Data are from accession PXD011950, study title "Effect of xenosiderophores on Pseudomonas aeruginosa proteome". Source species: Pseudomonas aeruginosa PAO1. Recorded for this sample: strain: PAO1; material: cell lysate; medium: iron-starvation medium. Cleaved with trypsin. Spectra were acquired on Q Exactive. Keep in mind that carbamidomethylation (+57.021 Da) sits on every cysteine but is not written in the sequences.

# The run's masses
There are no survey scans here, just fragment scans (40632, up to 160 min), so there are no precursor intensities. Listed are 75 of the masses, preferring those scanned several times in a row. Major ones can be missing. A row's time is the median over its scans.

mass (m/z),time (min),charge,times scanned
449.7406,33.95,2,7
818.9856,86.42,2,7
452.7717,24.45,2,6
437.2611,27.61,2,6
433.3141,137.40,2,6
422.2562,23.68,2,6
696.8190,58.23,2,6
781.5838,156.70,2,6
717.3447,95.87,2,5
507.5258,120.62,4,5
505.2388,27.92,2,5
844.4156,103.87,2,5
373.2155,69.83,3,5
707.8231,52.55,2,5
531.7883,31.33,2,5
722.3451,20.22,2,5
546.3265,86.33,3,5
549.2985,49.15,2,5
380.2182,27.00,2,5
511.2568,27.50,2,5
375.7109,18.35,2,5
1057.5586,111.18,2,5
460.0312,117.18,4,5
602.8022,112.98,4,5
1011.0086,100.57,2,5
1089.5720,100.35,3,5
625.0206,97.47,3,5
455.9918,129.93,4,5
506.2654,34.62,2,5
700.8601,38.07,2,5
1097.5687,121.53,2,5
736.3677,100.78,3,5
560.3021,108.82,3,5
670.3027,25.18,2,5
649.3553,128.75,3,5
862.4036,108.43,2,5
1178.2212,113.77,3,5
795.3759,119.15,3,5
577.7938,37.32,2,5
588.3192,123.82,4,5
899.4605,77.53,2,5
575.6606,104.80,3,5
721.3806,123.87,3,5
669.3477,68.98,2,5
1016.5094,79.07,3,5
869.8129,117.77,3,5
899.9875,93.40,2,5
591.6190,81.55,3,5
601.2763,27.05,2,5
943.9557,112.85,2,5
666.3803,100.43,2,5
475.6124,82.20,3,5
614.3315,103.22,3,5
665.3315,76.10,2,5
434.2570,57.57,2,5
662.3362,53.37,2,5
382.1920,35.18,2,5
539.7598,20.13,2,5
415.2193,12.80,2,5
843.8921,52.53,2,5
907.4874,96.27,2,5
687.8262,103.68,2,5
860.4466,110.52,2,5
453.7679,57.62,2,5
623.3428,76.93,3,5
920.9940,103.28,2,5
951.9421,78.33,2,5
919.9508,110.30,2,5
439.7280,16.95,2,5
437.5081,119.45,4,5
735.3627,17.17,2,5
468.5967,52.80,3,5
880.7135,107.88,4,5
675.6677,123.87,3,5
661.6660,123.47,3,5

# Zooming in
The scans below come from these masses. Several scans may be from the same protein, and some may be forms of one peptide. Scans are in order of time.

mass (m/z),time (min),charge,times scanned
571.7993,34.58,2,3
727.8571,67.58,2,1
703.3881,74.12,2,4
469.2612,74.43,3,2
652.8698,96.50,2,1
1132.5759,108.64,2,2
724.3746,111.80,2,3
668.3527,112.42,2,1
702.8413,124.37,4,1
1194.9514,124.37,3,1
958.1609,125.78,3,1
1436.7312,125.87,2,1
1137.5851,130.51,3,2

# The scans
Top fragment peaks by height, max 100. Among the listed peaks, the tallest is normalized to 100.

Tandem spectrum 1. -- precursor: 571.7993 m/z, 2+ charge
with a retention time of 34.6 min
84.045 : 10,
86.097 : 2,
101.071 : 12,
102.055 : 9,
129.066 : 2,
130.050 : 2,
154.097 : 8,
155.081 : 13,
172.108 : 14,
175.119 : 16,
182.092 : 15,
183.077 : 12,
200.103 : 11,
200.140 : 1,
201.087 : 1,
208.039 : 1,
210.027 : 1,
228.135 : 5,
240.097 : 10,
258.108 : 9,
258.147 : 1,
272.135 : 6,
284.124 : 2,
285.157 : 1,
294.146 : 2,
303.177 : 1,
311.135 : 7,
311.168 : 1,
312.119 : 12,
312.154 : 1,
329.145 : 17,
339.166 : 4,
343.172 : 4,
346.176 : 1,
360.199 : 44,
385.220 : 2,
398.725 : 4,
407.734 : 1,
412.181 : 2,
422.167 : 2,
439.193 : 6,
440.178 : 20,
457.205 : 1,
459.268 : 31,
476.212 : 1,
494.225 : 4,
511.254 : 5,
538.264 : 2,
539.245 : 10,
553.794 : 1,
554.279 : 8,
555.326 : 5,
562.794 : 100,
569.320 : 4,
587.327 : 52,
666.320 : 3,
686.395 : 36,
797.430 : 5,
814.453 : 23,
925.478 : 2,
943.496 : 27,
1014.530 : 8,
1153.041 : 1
Assignments: y1 +R = 175.12; y2 +Q = 303.18; y3 +G = 360.20; y4 +V = 459.27; y5 +Q = 587.33; y6 +V = 686.40; y7 +Q = 814.45; y7(2+) = 407.73; y8 +E = 943.50; y9 +A = 1014.53; b2 +QA = 200.10; b3 +E = 329.15; b4 +Q = 457.21; y3-17 = 343.17; y7-17 = 797.43; y8-18 = 925.48; b2-18 = 182.09; b2-17 = 183.08; b3-18 = 311.14; b3-17 = 312.12; b4-18 = 439.19; b4-17 = 440.18; b5-18 = 538.26; b5-17 = 539.25; b6-18 = 666.32; a1 = 101.07; a2 = 172.11; prec-18(2+) = 562.79; internal-QV-28 = 200.14; internal-AE = 201.09; internal-QV = 228.14; internal-EQ-18 = 240.10; internal-EQ = 258.11; internal-QVG = 285.16; immonium E-18 = 84.05; immonium E = 102.06
Likeliest peptide: QAEQVQVGQR
Conf.: 99%

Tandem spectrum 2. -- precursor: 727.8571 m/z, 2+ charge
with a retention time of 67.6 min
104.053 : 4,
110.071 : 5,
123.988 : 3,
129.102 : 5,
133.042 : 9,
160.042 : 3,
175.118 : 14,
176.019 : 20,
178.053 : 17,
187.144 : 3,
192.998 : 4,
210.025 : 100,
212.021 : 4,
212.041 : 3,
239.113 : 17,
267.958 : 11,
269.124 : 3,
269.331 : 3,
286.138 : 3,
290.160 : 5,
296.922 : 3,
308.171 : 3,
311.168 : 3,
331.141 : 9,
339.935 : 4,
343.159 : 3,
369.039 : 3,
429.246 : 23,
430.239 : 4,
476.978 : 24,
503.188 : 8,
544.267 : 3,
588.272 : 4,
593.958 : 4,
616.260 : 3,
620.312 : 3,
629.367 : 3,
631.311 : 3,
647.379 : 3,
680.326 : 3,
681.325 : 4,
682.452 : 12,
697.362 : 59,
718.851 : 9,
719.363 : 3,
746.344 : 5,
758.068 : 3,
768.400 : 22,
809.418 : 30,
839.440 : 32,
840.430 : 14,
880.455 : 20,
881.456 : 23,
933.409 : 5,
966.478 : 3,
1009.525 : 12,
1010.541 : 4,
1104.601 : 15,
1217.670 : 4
Assignments: y4 = 429.25; y7 +PGN = 697.36; y8 +A = 768.40; y9 +A = 839.44; y11 +GI = 1009.53; b3 +GDL = 286.14; b5 +CG = 503.19; y1-18 = 129.10; y7-17 = 680.33; prec-18(2+) = 718.85; internal-PGN = 269.12; internal-LCG = 331.14; immonium C(cam) = 133.04
Likeliest peptide: GDLCGIAAPGNPQGK
Conf.: 99%

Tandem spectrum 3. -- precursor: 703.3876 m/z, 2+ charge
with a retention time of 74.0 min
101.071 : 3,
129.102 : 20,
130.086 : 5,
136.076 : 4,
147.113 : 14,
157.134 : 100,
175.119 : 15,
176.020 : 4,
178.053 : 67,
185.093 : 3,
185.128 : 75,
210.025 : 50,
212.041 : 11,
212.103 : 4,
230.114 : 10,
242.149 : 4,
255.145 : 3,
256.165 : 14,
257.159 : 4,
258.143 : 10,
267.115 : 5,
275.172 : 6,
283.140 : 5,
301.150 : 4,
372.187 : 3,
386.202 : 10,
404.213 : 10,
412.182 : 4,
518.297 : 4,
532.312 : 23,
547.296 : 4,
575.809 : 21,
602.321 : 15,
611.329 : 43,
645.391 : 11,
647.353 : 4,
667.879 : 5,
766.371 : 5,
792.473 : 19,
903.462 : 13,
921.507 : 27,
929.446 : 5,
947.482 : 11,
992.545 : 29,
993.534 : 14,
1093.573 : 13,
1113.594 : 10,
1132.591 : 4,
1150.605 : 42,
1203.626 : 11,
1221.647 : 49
Assignments: y1 +K = 147.11; y2 +Q = 275.17; y3 +E = 404.21; y4 +K = 532.31; y5 +L = 645.39; y6 +F = 792.47; y7 +E = 921.51; y8 +A = 992.55; y9 +T = 1093.57; y9(2+) = 547.30; y10 +G = 1150.61; y10(2+) = 575.81; y11 +A = 1221.65; y11(2+) = 611.33; y12(2+) +I = 667.88; b2 +AI = 185.13; b3 +A = 256.17; y1-18 = 129.10; y1-17 = 130.09; y2-18 = 257.16; y2-17 = 258.14; y3-18 = 386.20; y10-18 = 1132.59; y11-18 = 1203.63; y11-18(2+) = 602.32; b11-18 = 1113.59; a2 = 157.13; internal-AGT-18 = 212.10; internal-AGT = 230.11; internal-IAG = 242.15; internal-AGTA = 301.15; internal-EFLK = 518.30; immonium Q = 101.07
Likeliest peptide: AIAGTAEFLKEQK
Conf.: 99%

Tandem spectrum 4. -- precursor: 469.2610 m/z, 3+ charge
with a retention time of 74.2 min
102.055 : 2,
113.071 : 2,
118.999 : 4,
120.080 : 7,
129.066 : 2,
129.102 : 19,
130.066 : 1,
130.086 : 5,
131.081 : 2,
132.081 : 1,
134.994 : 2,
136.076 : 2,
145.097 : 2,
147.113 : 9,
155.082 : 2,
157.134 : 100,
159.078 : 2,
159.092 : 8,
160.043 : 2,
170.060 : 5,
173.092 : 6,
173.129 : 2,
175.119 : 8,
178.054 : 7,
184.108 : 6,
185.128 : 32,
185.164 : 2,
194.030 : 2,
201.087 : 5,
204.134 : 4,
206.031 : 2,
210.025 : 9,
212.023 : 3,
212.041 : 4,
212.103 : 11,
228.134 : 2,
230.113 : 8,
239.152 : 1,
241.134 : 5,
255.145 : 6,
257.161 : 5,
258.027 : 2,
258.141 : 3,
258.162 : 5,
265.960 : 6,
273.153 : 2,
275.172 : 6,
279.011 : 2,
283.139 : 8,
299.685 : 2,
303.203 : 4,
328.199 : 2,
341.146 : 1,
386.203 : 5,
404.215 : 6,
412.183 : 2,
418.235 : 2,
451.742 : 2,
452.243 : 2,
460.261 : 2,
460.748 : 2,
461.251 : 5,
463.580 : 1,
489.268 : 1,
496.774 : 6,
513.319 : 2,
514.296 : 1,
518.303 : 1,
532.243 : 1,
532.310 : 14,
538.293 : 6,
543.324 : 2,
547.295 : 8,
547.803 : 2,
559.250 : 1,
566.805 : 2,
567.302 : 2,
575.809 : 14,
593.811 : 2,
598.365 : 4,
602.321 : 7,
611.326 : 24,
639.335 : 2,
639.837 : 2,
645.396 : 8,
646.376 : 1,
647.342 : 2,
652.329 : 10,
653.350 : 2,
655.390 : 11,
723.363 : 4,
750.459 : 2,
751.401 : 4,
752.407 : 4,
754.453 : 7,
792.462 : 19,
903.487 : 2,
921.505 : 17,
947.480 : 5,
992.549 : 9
The same neutral mass as scan 3, at another charge and at about the same time. The peaks in common include that scan's y4, y5, y6, y7, y8, y9(2+), y10(2+) and y11(2+).
Assignments: y1 +K = 147.11; y2 +Q = 275.17; y3 +E = 404.22; y4 +K = 532.31; y5 +L = 645.40; y6 +F = 792.46; y7 +E = 921.51; y7(2+) = 461.25; y8 +A = 992.55; y8(2+) = 496.77; y9(2+) +T = 547.30; y10(2+) +G = 575.81; y11(2+) +A = 611.33; b2 +AI = 185.13; y1-18 = 129.10; y1-17 = 130.09; y2-18 = 257.16; y3-18 = 386.20; y4-18 = 514.30; y7-18 = 903.49; y9-18(2+) = 538.29; y10-18(2+) = 566.81; y11-18(2+) = 602.32; a2 = 157.13; internal-AG = 129.07; internal-GT-28 = 131.08; internal-TA-28 = 145.10; internal-TA-18 = 155.08; internal-GT = 159.08; internal-TA = 173.09; internal-AE = 201.09; internal-AGT-18 = 212.10; internal-AGT = 230.11; immonium E = 102.06; immonium F = 120.08; y10-18(2+)+i = 567.30
Likeliest peptide: AIAGTAEFLKEQK
Conf.: 99%

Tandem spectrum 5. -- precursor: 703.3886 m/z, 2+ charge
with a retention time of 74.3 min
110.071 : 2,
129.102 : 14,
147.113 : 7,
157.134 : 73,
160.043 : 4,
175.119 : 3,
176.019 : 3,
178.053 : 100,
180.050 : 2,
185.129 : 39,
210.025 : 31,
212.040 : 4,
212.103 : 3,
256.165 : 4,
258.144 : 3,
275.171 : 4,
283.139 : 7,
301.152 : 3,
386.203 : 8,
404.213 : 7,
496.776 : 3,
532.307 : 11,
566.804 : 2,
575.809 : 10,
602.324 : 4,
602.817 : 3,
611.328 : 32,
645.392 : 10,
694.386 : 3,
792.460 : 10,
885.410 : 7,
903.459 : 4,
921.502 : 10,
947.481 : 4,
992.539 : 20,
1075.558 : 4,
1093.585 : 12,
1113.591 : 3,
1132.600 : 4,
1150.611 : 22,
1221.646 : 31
The same neutral mass as scan 4, at another charge and at about the same time. The peaks in common include scan 4's y4, y5, y6, y7, y8, y8(2+), y10(2+) and y11(2+).
Assignments: y1 +K = 147.11; y2 +Q = 275.17; y3 +E = 404.21; y4 +K = 532.31; y5 +L = 645.39; y6 +F = 792.46; y7 +E = 921.50; y8 +A = 992.54; y8(2+) = 496.78; y9 +T = 1093.59; y10 +G = 1150.61; y10(2+) = 575.81; y11 +A = 1221.65; y11(2+) = 611.33; b2 +AI = 185.13; b3 +A = 256.17; y1-18 = 129.10; y2-17 = 258.14; y3-18 = 386.20; y10-18 = 1132.60; y10-18(2+) = 566.80; y11-18(2+) = 602.32; y11-17(2+) = 602.82; b11-18 = 1113.59; a2 = 157.13; prec-18(2+) = 694.39; internal-AGTA = 301.15
Likeliest peptide: AIAGTAEFLKEQK
Conf.: 99%

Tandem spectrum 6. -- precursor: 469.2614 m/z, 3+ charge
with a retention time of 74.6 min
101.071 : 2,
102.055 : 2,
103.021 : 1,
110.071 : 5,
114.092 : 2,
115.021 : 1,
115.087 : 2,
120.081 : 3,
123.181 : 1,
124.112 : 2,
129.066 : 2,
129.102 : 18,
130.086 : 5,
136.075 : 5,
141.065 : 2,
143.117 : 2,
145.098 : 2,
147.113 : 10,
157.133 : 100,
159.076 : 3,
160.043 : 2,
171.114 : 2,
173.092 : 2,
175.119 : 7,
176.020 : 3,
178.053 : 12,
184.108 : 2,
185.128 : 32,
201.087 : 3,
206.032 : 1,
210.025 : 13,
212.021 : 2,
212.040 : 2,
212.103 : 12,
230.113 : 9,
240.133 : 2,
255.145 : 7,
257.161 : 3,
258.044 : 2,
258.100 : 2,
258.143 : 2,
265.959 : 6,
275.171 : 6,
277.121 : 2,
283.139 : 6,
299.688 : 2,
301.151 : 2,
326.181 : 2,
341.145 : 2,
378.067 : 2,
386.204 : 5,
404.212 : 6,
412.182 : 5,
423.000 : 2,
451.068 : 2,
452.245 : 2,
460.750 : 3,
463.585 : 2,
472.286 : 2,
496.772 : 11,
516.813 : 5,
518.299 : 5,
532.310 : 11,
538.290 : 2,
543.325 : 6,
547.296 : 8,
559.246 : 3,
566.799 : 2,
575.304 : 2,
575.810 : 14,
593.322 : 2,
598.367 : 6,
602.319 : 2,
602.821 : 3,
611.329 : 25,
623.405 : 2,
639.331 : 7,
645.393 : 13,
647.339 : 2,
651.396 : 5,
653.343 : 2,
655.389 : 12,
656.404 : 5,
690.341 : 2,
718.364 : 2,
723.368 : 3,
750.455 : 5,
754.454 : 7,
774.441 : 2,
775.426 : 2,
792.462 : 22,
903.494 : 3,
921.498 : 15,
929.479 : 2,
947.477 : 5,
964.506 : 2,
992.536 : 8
Same neutral mass as scan 5, in a different charge state and at about the same time. Recurring here: scan 5's y4, y5, y6, y7, y8, y8(2+), y10(2+) and y11(2+).
Assignments: y1 +K = 147.11; y2 +Q = 275.17; y3 +E = 404.21; y4 +K = 532.31; y5 +L = 645.39; y6 +F = 792.46; y7 +E = 921.50; y8 +A = 992.54; y8(2+) = 496.77; y9(2+) +T = 547.30; y10(2+) +G = 575.81; y11(2+) +A = 611.33; b2 +AI = 185.13; y1-18 = 129.10; y1-17 = 130.09; y2-18 = 257.16; y2-17 = 258.14; y3-18 = 386.20; y6-18 = 774.44; y6-17 = 775.43; y7-18 = 903.49; y7-18(2+) = 452.25; y9-18(2+) = 538.29; y10-18(2+) = 566.80; y11-18(2+) = 602.32; y11-17(2+) = 602.82; a2 = 157.13; prec-17(3+) = 463.59; internal-AG = 129.07; internal-GT-18 = 141.07; internal-TA-28 = 145.10; internal-GT = 159.08; internal-TA = 173.09; internal-AE = 201.09; internal-AGT-18 = 212.10; internal-AGT = 230.11; internal-AGTA = 301.15; internal-EFLK = 518.30; immonium Q = 101.07; immonium E = 102.06; immonium F = 120.08
Likeliest peptide: AIAGTAEFLKEQK
Conf.: 99%

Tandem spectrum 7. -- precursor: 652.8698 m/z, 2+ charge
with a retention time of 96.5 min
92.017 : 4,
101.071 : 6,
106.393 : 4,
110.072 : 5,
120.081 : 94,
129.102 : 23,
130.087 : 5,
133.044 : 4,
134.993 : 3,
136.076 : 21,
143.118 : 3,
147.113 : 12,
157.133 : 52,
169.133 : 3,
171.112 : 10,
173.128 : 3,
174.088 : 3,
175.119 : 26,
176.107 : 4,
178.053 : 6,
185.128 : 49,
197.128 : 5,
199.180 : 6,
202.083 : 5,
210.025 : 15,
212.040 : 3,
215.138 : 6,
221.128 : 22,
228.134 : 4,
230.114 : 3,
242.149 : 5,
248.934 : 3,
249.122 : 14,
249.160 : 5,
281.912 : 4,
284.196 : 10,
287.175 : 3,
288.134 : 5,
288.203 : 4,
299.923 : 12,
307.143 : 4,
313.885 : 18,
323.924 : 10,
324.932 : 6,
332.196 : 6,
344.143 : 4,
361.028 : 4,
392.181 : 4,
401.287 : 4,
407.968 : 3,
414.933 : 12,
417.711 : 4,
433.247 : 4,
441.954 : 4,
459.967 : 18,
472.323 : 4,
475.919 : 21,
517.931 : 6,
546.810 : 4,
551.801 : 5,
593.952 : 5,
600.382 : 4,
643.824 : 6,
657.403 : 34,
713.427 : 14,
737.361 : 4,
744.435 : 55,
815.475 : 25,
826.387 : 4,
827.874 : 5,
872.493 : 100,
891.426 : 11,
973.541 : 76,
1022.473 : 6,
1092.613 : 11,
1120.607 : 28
Assignments: y1 +R = 175.12; y2 +L = 288.20; y3 +L = 401.29; y4 +A = 472.32; y5 +Q = 600.38; y6 +G = 657.40; y7 +S = 744.44; y8 +A = 815.48; y9 +G = 872.49; y10 +T = 973.54; y11 +F = 1120.61; b2 +AL = 185.13; b3 +F = 332.20; b4 +T = 433.25; y11-18(2+) = 551.80; a2 = 157.13; internal-FT-28 = 221.13; internal-TGA = 230.11; internal-FT = 249.12; immonium Q = 101.07; immonium F = 120.08
Likeliest peptide: ALFTGASGQALLR
Conf.: 99%

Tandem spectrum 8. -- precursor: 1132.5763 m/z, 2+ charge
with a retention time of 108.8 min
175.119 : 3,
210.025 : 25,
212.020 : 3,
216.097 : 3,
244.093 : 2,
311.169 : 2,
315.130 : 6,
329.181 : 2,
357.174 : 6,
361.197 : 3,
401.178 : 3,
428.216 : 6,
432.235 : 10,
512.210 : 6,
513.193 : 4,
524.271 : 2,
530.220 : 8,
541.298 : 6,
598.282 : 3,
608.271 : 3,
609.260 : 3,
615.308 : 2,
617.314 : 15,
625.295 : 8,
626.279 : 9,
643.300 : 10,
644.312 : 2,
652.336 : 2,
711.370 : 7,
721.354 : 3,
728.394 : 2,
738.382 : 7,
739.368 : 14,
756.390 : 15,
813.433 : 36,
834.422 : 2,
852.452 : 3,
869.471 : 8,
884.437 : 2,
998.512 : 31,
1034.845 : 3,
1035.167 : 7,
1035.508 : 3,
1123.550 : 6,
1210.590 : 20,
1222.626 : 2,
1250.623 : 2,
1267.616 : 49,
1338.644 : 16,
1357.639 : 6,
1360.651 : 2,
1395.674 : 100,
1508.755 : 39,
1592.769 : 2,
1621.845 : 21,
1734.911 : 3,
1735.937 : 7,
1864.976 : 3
Assignments: y1 +R = 175.12; y2 +W = 361.20; y3 +A = 432.24; y5 +GQ = 617.31; y7 +PV = 813.43; y9 +GQ = 998.51; y11 +PD = 1210.59; y12 +G = 1267.62; y13 +A = 1338.64; y14 +G = 1395.67; y15 +I = 1508.76; y16 +L = 1621.85; y17 +L = 1734.91; b2 +SQ = 216.10; b4 +AN = 401.18; b5 +E = 530.22; b6 +L = 643.30; b7 +L = 756.39; b8 +I = 869.47; b5-18 = 512.21; b5-17 = 513.19; b6-18 = 625.30; b6-17 = 626.28; b7-18 = 738.38; b7-17 = 739.37; b8-17 = 852.45; a6 = 615.31; a7 = 728.39; internal-NE = 244.09; internal-ANE = 315.13; internal-NEL = 357.17; internal-ANEL = 428.22
Likeliest peptide: SQANELLIGAGPDGQPVGQAWR
Conf.: 99%

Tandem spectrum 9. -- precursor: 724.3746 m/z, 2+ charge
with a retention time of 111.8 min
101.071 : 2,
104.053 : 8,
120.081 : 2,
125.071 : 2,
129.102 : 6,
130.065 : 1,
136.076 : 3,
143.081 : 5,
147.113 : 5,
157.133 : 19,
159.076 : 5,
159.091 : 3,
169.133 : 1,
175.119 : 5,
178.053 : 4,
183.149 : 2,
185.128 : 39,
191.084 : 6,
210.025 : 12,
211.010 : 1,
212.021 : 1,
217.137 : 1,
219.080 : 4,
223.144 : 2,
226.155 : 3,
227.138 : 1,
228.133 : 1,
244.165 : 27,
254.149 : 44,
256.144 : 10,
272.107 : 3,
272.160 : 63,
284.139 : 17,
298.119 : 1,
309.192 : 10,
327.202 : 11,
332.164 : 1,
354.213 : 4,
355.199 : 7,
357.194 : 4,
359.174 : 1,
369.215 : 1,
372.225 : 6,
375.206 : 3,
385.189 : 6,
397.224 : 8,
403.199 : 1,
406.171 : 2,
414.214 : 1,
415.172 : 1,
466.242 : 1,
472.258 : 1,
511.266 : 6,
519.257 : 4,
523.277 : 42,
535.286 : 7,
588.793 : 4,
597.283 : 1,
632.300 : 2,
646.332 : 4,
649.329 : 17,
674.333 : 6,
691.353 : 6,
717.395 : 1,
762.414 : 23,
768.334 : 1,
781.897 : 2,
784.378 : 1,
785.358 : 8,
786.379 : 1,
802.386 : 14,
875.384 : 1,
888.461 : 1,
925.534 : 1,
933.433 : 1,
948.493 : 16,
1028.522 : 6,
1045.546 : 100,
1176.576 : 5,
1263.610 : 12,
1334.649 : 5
Assignments: y1 +K = 147.11; y2 +P = 244.17; y3 +Q = 372.23; y4 +Y = 535.29; y5 +N = 649.33; y6 +L = 762.41; y7 +W = 948.49; y8 +P = 1045.55; y8(2+) = 523.28; y9 +M = 1176.58; y9(2+) = 588.79; y10 +S = 1263.61; y11 +A = 1334.65; b2 +IA = 185.13; b3 +S = 272.16; b4 +M = 403.20; y1-18 = 129.10; y2-18 = 226.16; y2-17 = 227.14; y3-18 = 354.21; y3-17 = 355.20; y5-17 = 632.30; y7-17(2+) = 466.24; y8-17 = 1028.52; b3-18 = 254.15; b4-18 = 385.19; a2 = 157.13; a4 = 375.21; internal-AS = 159.08; internal-SM-28 = 191.08; internal-SM = 219.08; internal-LN = 228.13; internal-PW-28 = 256.14; internal-PW = 284.14; internal-PWL = 397.22; internal-NYQ = 406.17; internal-WLN = 414.21; internal-PWLN = 511.27; internal-LNYQ = 519.26; internal-PWLNY = 674.33; internal-PWLNYQ = 802.39; immonium Q = 101.07; immonium M = 104.05; immonium Y = 136.08; immonium W = 159.09
Likeliest peptide: IASMPWLNYQPK
Conf.: 99%

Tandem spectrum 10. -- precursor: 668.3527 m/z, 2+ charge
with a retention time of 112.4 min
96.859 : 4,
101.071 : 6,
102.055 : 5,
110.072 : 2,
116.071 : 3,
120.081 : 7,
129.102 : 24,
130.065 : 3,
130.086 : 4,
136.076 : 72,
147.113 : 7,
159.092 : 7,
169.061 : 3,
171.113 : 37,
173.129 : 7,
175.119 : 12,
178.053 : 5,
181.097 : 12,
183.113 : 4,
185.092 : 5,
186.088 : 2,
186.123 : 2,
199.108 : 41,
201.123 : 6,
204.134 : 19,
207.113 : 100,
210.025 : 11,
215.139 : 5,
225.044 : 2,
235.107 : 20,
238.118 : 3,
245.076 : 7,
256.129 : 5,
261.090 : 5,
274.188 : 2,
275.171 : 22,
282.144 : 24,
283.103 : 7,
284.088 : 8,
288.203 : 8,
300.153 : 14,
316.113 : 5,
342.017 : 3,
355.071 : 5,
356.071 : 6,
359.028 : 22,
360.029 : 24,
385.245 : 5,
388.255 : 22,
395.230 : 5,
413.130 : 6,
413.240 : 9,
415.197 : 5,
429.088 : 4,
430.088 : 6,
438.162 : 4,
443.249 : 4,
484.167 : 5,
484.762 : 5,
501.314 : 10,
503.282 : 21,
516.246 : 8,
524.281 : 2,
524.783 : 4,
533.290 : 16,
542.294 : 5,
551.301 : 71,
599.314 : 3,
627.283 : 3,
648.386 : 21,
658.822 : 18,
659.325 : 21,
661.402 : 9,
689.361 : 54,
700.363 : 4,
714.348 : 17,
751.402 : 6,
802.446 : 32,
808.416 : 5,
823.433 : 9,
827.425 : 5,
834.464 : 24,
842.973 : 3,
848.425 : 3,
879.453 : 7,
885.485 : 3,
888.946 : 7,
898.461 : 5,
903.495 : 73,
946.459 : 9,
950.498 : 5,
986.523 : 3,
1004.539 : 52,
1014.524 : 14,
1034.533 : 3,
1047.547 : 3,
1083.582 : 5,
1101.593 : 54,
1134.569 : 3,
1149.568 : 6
Assignments: y1 +K = 147.11; y2 +G = 204.13; y3 +A = 275.17; y4 +I = 388.26; y5 +D = 503.28; y6 +W = 689.36; y7 +L = 802.45; y8 +T = 903.50; y9 +T = 1004.54; y10 +P = 1101.59; y10(2+) = 551.30; b2 +AY = 235.11; y1-18 = 129.10; y1-17 = 130.09; y2-18 = 186.12; y8-18 = 885.49; y8-18(2+) = 443.25; y9-18 = 986.52; y10-18 = 1083.58; y10-18(2+) = 542.29; b4-18 = 415.20; b5-18 = 516.25; a2 = 207.11; internal-PT-28 = 171.11; internal-PT-18 = 181.10; internal-PT = 199.11; internal-TL = 215.14; internal-PTT-18 = 282.14; internal-PTT = 300.15; internal-PTTL = 413.24; internal-PTTLW = 599.31; internal-PTTLWD = 714.35; immonium Y = 136.08; immonium W = 159.09
Likeliest peptide: AYPTTLWDIAGK
Conf.: 99%

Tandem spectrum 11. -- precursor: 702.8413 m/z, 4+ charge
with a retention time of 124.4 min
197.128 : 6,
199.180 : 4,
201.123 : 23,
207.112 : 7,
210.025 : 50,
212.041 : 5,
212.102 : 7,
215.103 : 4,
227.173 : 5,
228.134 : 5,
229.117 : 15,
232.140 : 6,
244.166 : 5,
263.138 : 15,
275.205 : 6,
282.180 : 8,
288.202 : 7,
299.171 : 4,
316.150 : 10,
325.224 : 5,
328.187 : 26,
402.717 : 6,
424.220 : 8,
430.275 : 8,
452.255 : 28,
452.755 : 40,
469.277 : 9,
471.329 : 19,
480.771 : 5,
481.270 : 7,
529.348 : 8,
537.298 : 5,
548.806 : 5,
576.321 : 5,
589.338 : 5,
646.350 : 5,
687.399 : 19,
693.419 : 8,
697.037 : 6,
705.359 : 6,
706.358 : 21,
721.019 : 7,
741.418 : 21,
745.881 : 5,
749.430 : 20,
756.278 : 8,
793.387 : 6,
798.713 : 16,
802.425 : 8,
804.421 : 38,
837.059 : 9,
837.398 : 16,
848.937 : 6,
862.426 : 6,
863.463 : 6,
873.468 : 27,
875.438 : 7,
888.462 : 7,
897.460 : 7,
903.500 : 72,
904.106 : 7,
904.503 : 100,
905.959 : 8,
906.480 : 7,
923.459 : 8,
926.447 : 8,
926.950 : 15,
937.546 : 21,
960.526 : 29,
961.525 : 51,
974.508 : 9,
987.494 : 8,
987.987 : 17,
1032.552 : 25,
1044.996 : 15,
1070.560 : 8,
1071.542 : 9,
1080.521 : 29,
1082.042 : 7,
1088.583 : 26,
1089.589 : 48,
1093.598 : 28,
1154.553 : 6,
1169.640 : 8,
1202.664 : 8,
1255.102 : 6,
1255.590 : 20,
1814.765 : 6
Assignments: y2 +KK = 275.21; y4 +PV = 471.33; y6 +SE = 687.40; y7 +D = 802.43; y8 +A = 873.47; y9 +T = 974.51; y15(2+) = 848.94; y16(2+) +N = 905.96; y17(2+) +Y = 987.49; y18(2+) +D = 1045.00; y19(2+) +A = 1080.52; y21(3+) +SF = 798.71; y22(2+) +D = 1255.10; y22(3+) = 837.06; y14-18(2+) = 804.42; y16-17(2+) = 897.46; b3-18 = 282.18; y22(3+)+i = 837.40; y17(2+)+i = 987.99
Likeliest peptide: VSLDSFADYNAHKAEWTADSEPVKK
Conf.: 99%

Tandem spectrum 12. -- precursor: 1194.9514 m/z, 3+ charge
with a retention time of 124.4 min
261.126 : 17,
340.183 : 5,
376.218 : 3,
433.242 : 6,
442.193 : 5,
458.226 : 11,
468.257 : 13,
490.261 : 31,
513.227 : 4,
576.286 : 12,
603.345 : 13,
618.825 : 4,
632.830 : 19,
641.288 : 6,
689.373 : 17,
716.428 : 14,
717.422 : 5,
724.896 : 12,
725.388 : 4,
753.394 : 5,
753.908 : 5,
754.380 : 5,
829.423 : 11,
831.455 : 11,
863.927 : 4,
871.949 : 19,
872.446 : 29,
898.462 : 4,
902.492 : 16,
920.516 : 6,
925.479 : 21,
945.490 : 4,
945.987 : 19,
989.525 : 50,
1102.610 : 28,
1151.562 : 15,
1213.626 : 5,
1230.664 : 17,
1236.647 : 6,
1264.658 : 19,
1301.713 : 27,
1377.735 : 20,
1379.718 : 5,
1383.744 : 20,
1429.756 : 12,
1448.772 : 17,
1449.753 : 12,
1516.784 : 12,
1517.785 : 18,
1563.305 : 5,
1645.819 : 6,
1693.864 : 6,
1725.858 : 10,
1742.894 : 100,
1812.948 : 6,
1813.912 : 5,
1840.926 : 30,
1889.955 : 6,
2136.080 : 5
Assignments: y4 = 376.22; y5 +G = 433.24; y6 +G = 490.26; y7 +L = 603.35; y8 +L = 716.43; y9 +D = 831.46; y10 +A = 902.49; y11 +S = 989.53; y12 +L = 1102.61; y13 +Q = 1230.66; y14 +A = 1301.71; y15 +Q = 1429.76; y16 +S = 1516.78; y17 +E = 1645.82; y18 +P = 1742.89; y18(2+) = 871.95; y19 +F = 1889.96; y19(2+) = 945.49; y31(2+) = 1563.31; b5 = 458.23; b9 = 925.48; b11 +PE = 1151.56; b11(2+) = 576.29; b12 +L = 1264.66; b12(2+) = 632.83; b13 +L = 1377.74; b13(2+) = 689.37; b14 +A = 1448.77; b14(2+) = 724.90; b15(2+) +G = 753.39; b17 +ST = 1693.86; b18 +F = 1840.93; y13-17 = 1213.63; y18-17 = 1725.86; b21-18 = 2136.08; a18 = 1812.95; internal-PEL = 340.18; internal-PESQ = 442.19; internal-PRDV = 468.26; internal-PESQA = 513.23; internal-PESQAQ = 641.29; y18(2+)+i = 872.45; y16+i = 1517.79
Likeliest peptide: LTGADPRDVPELLAGSTFPESQAQLSADLLGGGTAK
Conf.: 99%

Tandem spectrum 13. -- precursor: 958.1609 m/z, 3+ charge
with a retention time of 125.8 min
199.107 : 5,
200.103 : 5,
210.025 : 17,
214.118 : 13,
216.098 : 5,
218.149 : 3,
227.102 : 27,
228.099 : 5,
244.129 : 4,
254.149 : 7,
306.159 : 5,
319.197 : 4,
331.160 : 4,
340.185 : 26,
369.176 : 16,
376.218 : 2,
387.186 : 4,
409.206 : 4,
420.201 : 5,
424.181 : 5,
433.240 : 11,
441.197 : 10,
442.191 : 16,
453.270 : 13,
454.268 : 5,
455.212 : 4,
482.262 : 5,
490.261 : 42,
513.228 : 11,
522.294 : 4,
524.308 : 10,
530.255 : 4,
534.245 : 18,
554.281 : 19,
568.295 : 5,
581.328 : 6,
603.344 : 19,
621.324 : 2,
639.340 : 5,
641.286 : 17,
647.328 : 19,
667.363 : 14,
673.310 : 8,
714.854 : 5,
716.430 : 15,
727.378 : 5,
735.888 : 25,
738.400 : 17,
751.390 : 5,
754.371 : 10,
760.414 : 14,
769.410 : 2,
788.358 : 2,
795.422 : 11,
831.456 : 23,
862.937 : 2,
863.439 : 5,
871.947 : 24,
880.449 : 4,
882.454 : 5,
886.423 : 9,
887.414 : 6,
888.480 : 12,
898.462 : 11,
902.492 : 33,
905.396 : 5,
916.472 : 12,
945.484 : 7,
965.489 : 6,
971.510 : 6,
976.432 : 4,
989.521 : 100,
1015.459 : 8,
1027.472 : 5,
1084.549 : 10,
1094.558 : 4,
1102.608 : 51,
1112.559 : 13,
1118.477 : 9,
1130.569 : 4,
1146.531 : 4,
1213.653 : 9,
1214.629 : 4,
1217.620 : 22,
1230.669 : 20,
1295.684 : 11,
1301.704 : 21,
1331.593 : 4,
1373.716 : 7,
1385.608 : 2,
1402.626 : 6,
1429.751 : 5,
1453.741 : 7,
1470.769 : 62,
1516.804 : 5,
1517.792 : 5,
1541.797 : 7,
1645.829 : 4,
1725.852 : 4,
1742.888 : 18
Against scan 12, the neutral mass is about 710.37 Da lighter. The peaks in common include scan 12's y13, y14, y15, y16, y17, y18, y18(2+) and y19(2+). Shifted by that mass: scan 12's b11 to 441.20 (b4 here), b12 to 554.28 (b5 here), b13 to 667.36 (b6 here), b14 to 738.40 (b7 here), b18 to 1130.57 (b11 here).
Assignments: y2 +AK = 218.15; y3 +T = 319.20; y4 +G = 376.22; y5 +G = 433.24; y6 +G = 490.26; y7 +L = 603.34; y8 +L = 716.43; y9 +D = 831.46; y10 +A = 902.49; y11 +S = 989.52; y12 +L = 1102.61; y13 +Q = 1230.67; y14 +A = 1301.70; y15 +Q = 1429.75; y16 +S = 1516.80; y17 +E = 1645.83; y18 +P = 1742.89; y18(2+) = 871.95; y19(2+) +F = 945.48; b4 = 441.20; b5 +L = 554.28; b6 +L = 667.36; b7 +A = 738.40; b8 +G = 795.42; b9 +S = 882.45; b11 +TF = 1130.57; y11-18 = 971.51; y18-17 = 1725.85; y18-18(2+) = 862.94; y18-17(2+) = 863.44; b10-18 = 965.49; b11-18 = 1112.56; internal-PE-28 = 199.11; internal-QA = 200.10; internal-SQ = 216.10; internal-PE = 227.10; internal-PEL = 340.19; internal-LSAD = 387.19; internal-PESQ = 442.19; internal-PELL = 453.27; internal-PESQA = 513.23; internal-PELLA = 524.31; internal-PELLAG = 581.33; internal-PESQAQ = 641.29
Likeliest peptide: DVPELLAGSTFPESQAQLSADLLGGGTAK
Conf.: 99%

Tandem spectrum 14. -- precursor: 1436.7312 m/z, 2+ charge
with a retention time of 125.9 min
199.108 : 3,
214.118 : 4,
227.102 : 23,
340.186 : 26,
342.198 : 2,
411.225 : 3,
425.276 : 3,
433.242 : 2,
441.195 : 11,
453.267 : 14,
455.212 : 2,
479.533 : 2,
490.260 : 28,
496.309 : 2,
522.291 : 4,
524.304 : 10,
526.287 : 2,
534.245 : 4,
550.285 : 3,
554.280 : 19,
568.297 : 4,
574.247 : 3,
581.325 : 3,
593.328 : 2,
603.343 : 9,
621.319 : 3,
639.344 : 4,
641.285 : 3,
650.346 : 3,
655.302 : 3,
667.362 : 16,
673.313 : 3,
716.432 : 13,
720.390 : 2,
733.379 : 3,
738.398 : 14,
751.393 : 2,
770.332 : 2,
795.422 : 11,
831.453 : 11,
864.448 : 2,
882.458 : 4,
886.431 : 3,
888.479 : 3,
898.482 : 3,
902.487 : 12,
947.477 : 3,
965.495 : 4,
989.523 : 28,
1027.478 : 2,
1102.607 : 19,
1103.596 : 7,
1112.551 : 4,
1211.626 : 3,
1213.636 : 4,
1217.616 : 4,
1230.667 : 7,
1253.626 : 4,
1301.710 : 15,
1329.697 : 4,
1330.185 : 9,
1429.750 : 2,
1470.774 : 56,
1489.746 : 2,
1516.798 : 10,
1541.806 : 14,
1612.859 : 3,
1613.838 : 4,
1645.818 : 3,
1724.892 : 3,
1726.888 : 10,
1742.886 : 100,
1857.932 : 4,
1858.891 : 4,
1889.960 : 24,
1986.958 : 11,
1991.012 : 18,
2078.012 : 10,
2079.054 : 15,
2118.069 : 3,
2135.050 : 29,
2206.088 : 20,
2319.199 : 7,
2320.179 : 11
Same neutral mass as scan 13, in a different charge state and at about the same time. Recurring here: scan 13's y11, y12, y13, y14, y15, y16, y17 and y18.
Assignments: y5 = 433.24; y6 +G = 490.26; y7 +L = 603.34; y8 +L = 716.43; y9 +D = 831.45; y10 +A = 902.49; y11 +S = 989.52; y12 +L = 1102.61; y13 +Q = 1230.67; y14 +A = 1301.71; y15 +Q = 1429.75; y16 +S = 1516.80; y17 +E = 1645.82; y18 +P = 1742.89; y19 +F = 1889.96; y20 +T = 1991.01; y21 +S = 2078.01; y22 +G = 2135.05; y23 +A = 2206.09; y24 +L = 2319.20; y27(2+) +PEL = 1329.70; b4 = 441.20; b5 +L = 554.28; b6 +L = 667.36; b7 +A = 738.40; b8 +G = 795.42; b9 +S = 882.46; y13-17 = 1213.64; y18-18 = 1724.89; y22-17 = 2118.07; b7-18 = 720.39; b9-18 = 864.45; b10-18 = 965.50; b11-18 = 1112.55; a5 = 526.29; internal-PE-28 = 199.11; internal-PE = 227.10; internal-PEL = 340.19; internal-PELL = 453.27; internal-PELLA = 524.30; internal-PELLAG = 581.33; internal-PESQAQ = 641.29
Likeliest peptide: DVPELLAGSTFPESQAQLSADLLGGGTAK
Conf.: 99%

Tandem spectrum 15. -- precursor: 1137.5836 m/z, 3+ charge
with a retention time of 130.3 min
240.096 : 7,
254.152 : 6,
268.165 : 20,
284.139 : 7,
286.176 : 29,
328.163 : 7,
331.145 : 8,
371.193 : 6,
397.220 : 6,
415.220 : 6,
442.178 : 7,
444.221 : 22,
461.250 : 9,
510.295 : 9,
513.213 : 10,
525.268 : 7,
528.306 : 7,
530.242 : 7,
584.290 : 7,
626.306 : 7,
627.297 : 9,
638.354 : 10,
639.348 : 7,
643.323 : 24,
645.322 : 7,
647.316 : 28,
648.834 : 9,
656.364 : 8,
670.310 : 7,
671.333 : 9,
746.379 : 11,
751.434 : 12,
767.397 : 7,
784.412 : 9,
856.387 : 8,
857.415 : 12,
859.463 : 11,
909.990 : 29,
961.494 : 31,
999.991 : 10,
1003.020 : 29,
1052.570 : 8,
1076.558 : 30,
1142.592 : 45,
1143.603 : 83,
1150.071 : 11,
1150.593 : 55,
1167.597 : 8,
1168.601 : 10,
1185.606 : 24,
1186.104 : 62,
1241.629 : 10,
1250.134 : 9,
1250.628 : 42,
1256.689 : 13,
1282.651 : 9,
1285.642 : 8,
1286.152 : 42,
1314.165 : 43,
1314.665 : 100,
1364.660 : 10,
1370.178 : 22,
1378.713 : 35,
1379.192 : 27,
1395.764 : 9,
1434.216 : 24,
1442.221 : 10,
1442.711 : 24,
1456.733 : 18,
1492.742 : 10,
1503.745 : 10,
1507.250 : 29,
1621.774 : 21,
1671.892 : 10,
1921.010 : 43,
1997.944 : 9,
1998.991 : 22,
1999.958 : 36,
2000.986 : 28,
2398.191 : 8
Assignments: y4 = 444.22; y6 +PE = 670.31; y9 +ILR = 1052.57; y10 +D = 1167.60; y11(2+) +E = 648.83; y16(2+) = 909.99; y18(2+) +GE = 1003.02; y19(2+) +F = 1076.56; y20(2+) +F = 1150.07; y21(2+) +A = 1185.61; y22(2+) +E = 1250.13; y23(2+) +A = 1285.64; y24(2+) +G = 1314.17; y26(2+) +QQ = 1442.22; b3 +LAT = 286.18; b5 +LE = 528.31; b6 +Q = 656.36; b7 +Q = 784.41; y8-18(2+) = 461.25; y10-17 = 1150.59; b3-18 = 268.17; b5-18 = 510.30; b6-18 = 638.35; b7-17 = 767.40; b12-18 = 1241.63; internal-LEQ = 371.19; internal-ATLE = 415.22; y10+i = 1168.60; y21(2+)+i = 1186.10; y24(2+)+i = 1314.67; y26(2+)+i = 1442.71
Likeliest peptide: LATLEQQGAEAFFGEPALQLEDILRPEPDGR
Conf.: 99%

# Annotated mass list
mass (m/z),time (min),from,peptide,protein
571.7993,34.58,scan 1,QAEQVQVGQR,Probable periplasmic taurine-binding protein (Q9HX78)
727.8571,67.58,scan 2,GDLCGIAAPGNPQGK,AAA+ ATPase domain-containing protein (Q9HW92)
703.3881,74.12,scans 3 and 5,AIAGTAEFLKEQK,Probable periplasmic taurine-binding protein (Q9HX78)
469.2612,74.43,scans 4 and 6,AIAGTAEFLKEQK,Probable periplasmic taurine-binding protein (Q9HX78)
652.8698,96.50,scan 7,ALFTGASGQALLR,AAA+ ATPase domain-containing protein (Q9HW92)
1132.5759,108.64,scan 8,SQANELLIGAGPDGQPVGQAWR,AAA+ ATPase domain-containing protein (Q9HW92)
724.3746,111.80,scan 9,IASMPWLNYQPK,AAA+ ATPase domain-containing protein (Q9HW92)
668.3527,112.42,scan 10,AYPTTLWDIAGK,AAA+ ATPase domain-containing protein (Q9HW92)
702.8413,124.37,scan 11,VSLDSFADYNAHKAEWTADSEPVKK,Probable periplasmic taurine-binding protein (Q9HX78)
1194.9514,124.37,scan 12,LTGADPRDVPELLAGSTFPESQAQLSADLLGGGTAK,Probable periplasmic taurine-binding protein (Q9HX78)
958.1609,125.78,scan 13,DVPELLAGSTFPESQAQLSADLLGGGTAK,Probable periplasmic taurine-binding protein (Q9HX78)
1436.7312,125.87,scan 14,DVPELLAGSTFPESQAQLSADLLGGGTAK,Probable periplasmic taurine-binding protein (Q9HX78)
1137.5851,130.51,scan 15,LATLEQQGAEAFFGEPALQLEDILRPEPDGR,AAA+ ATPase domain-containing protein (Q9HW92)

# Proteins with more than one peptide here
- Scans 1, 3, 4, 5, 6, 11, 12, 13 and 14: 5 peptides of Probable periplasmic taurine-binding protein (PA3938, Q9HX78). These scans cover residues 232-256, 260-308 and 328-337 of its 337 residues.
- Scans 2, 7, 8, 9, 10 and 15: 6 peptides of AAA+ ATPase domain-containing protein (PA4308, Q9HW92). These scans cover residues 2-23, 64-78, 83-106, 176-188 and 190-220 of its 496 residues.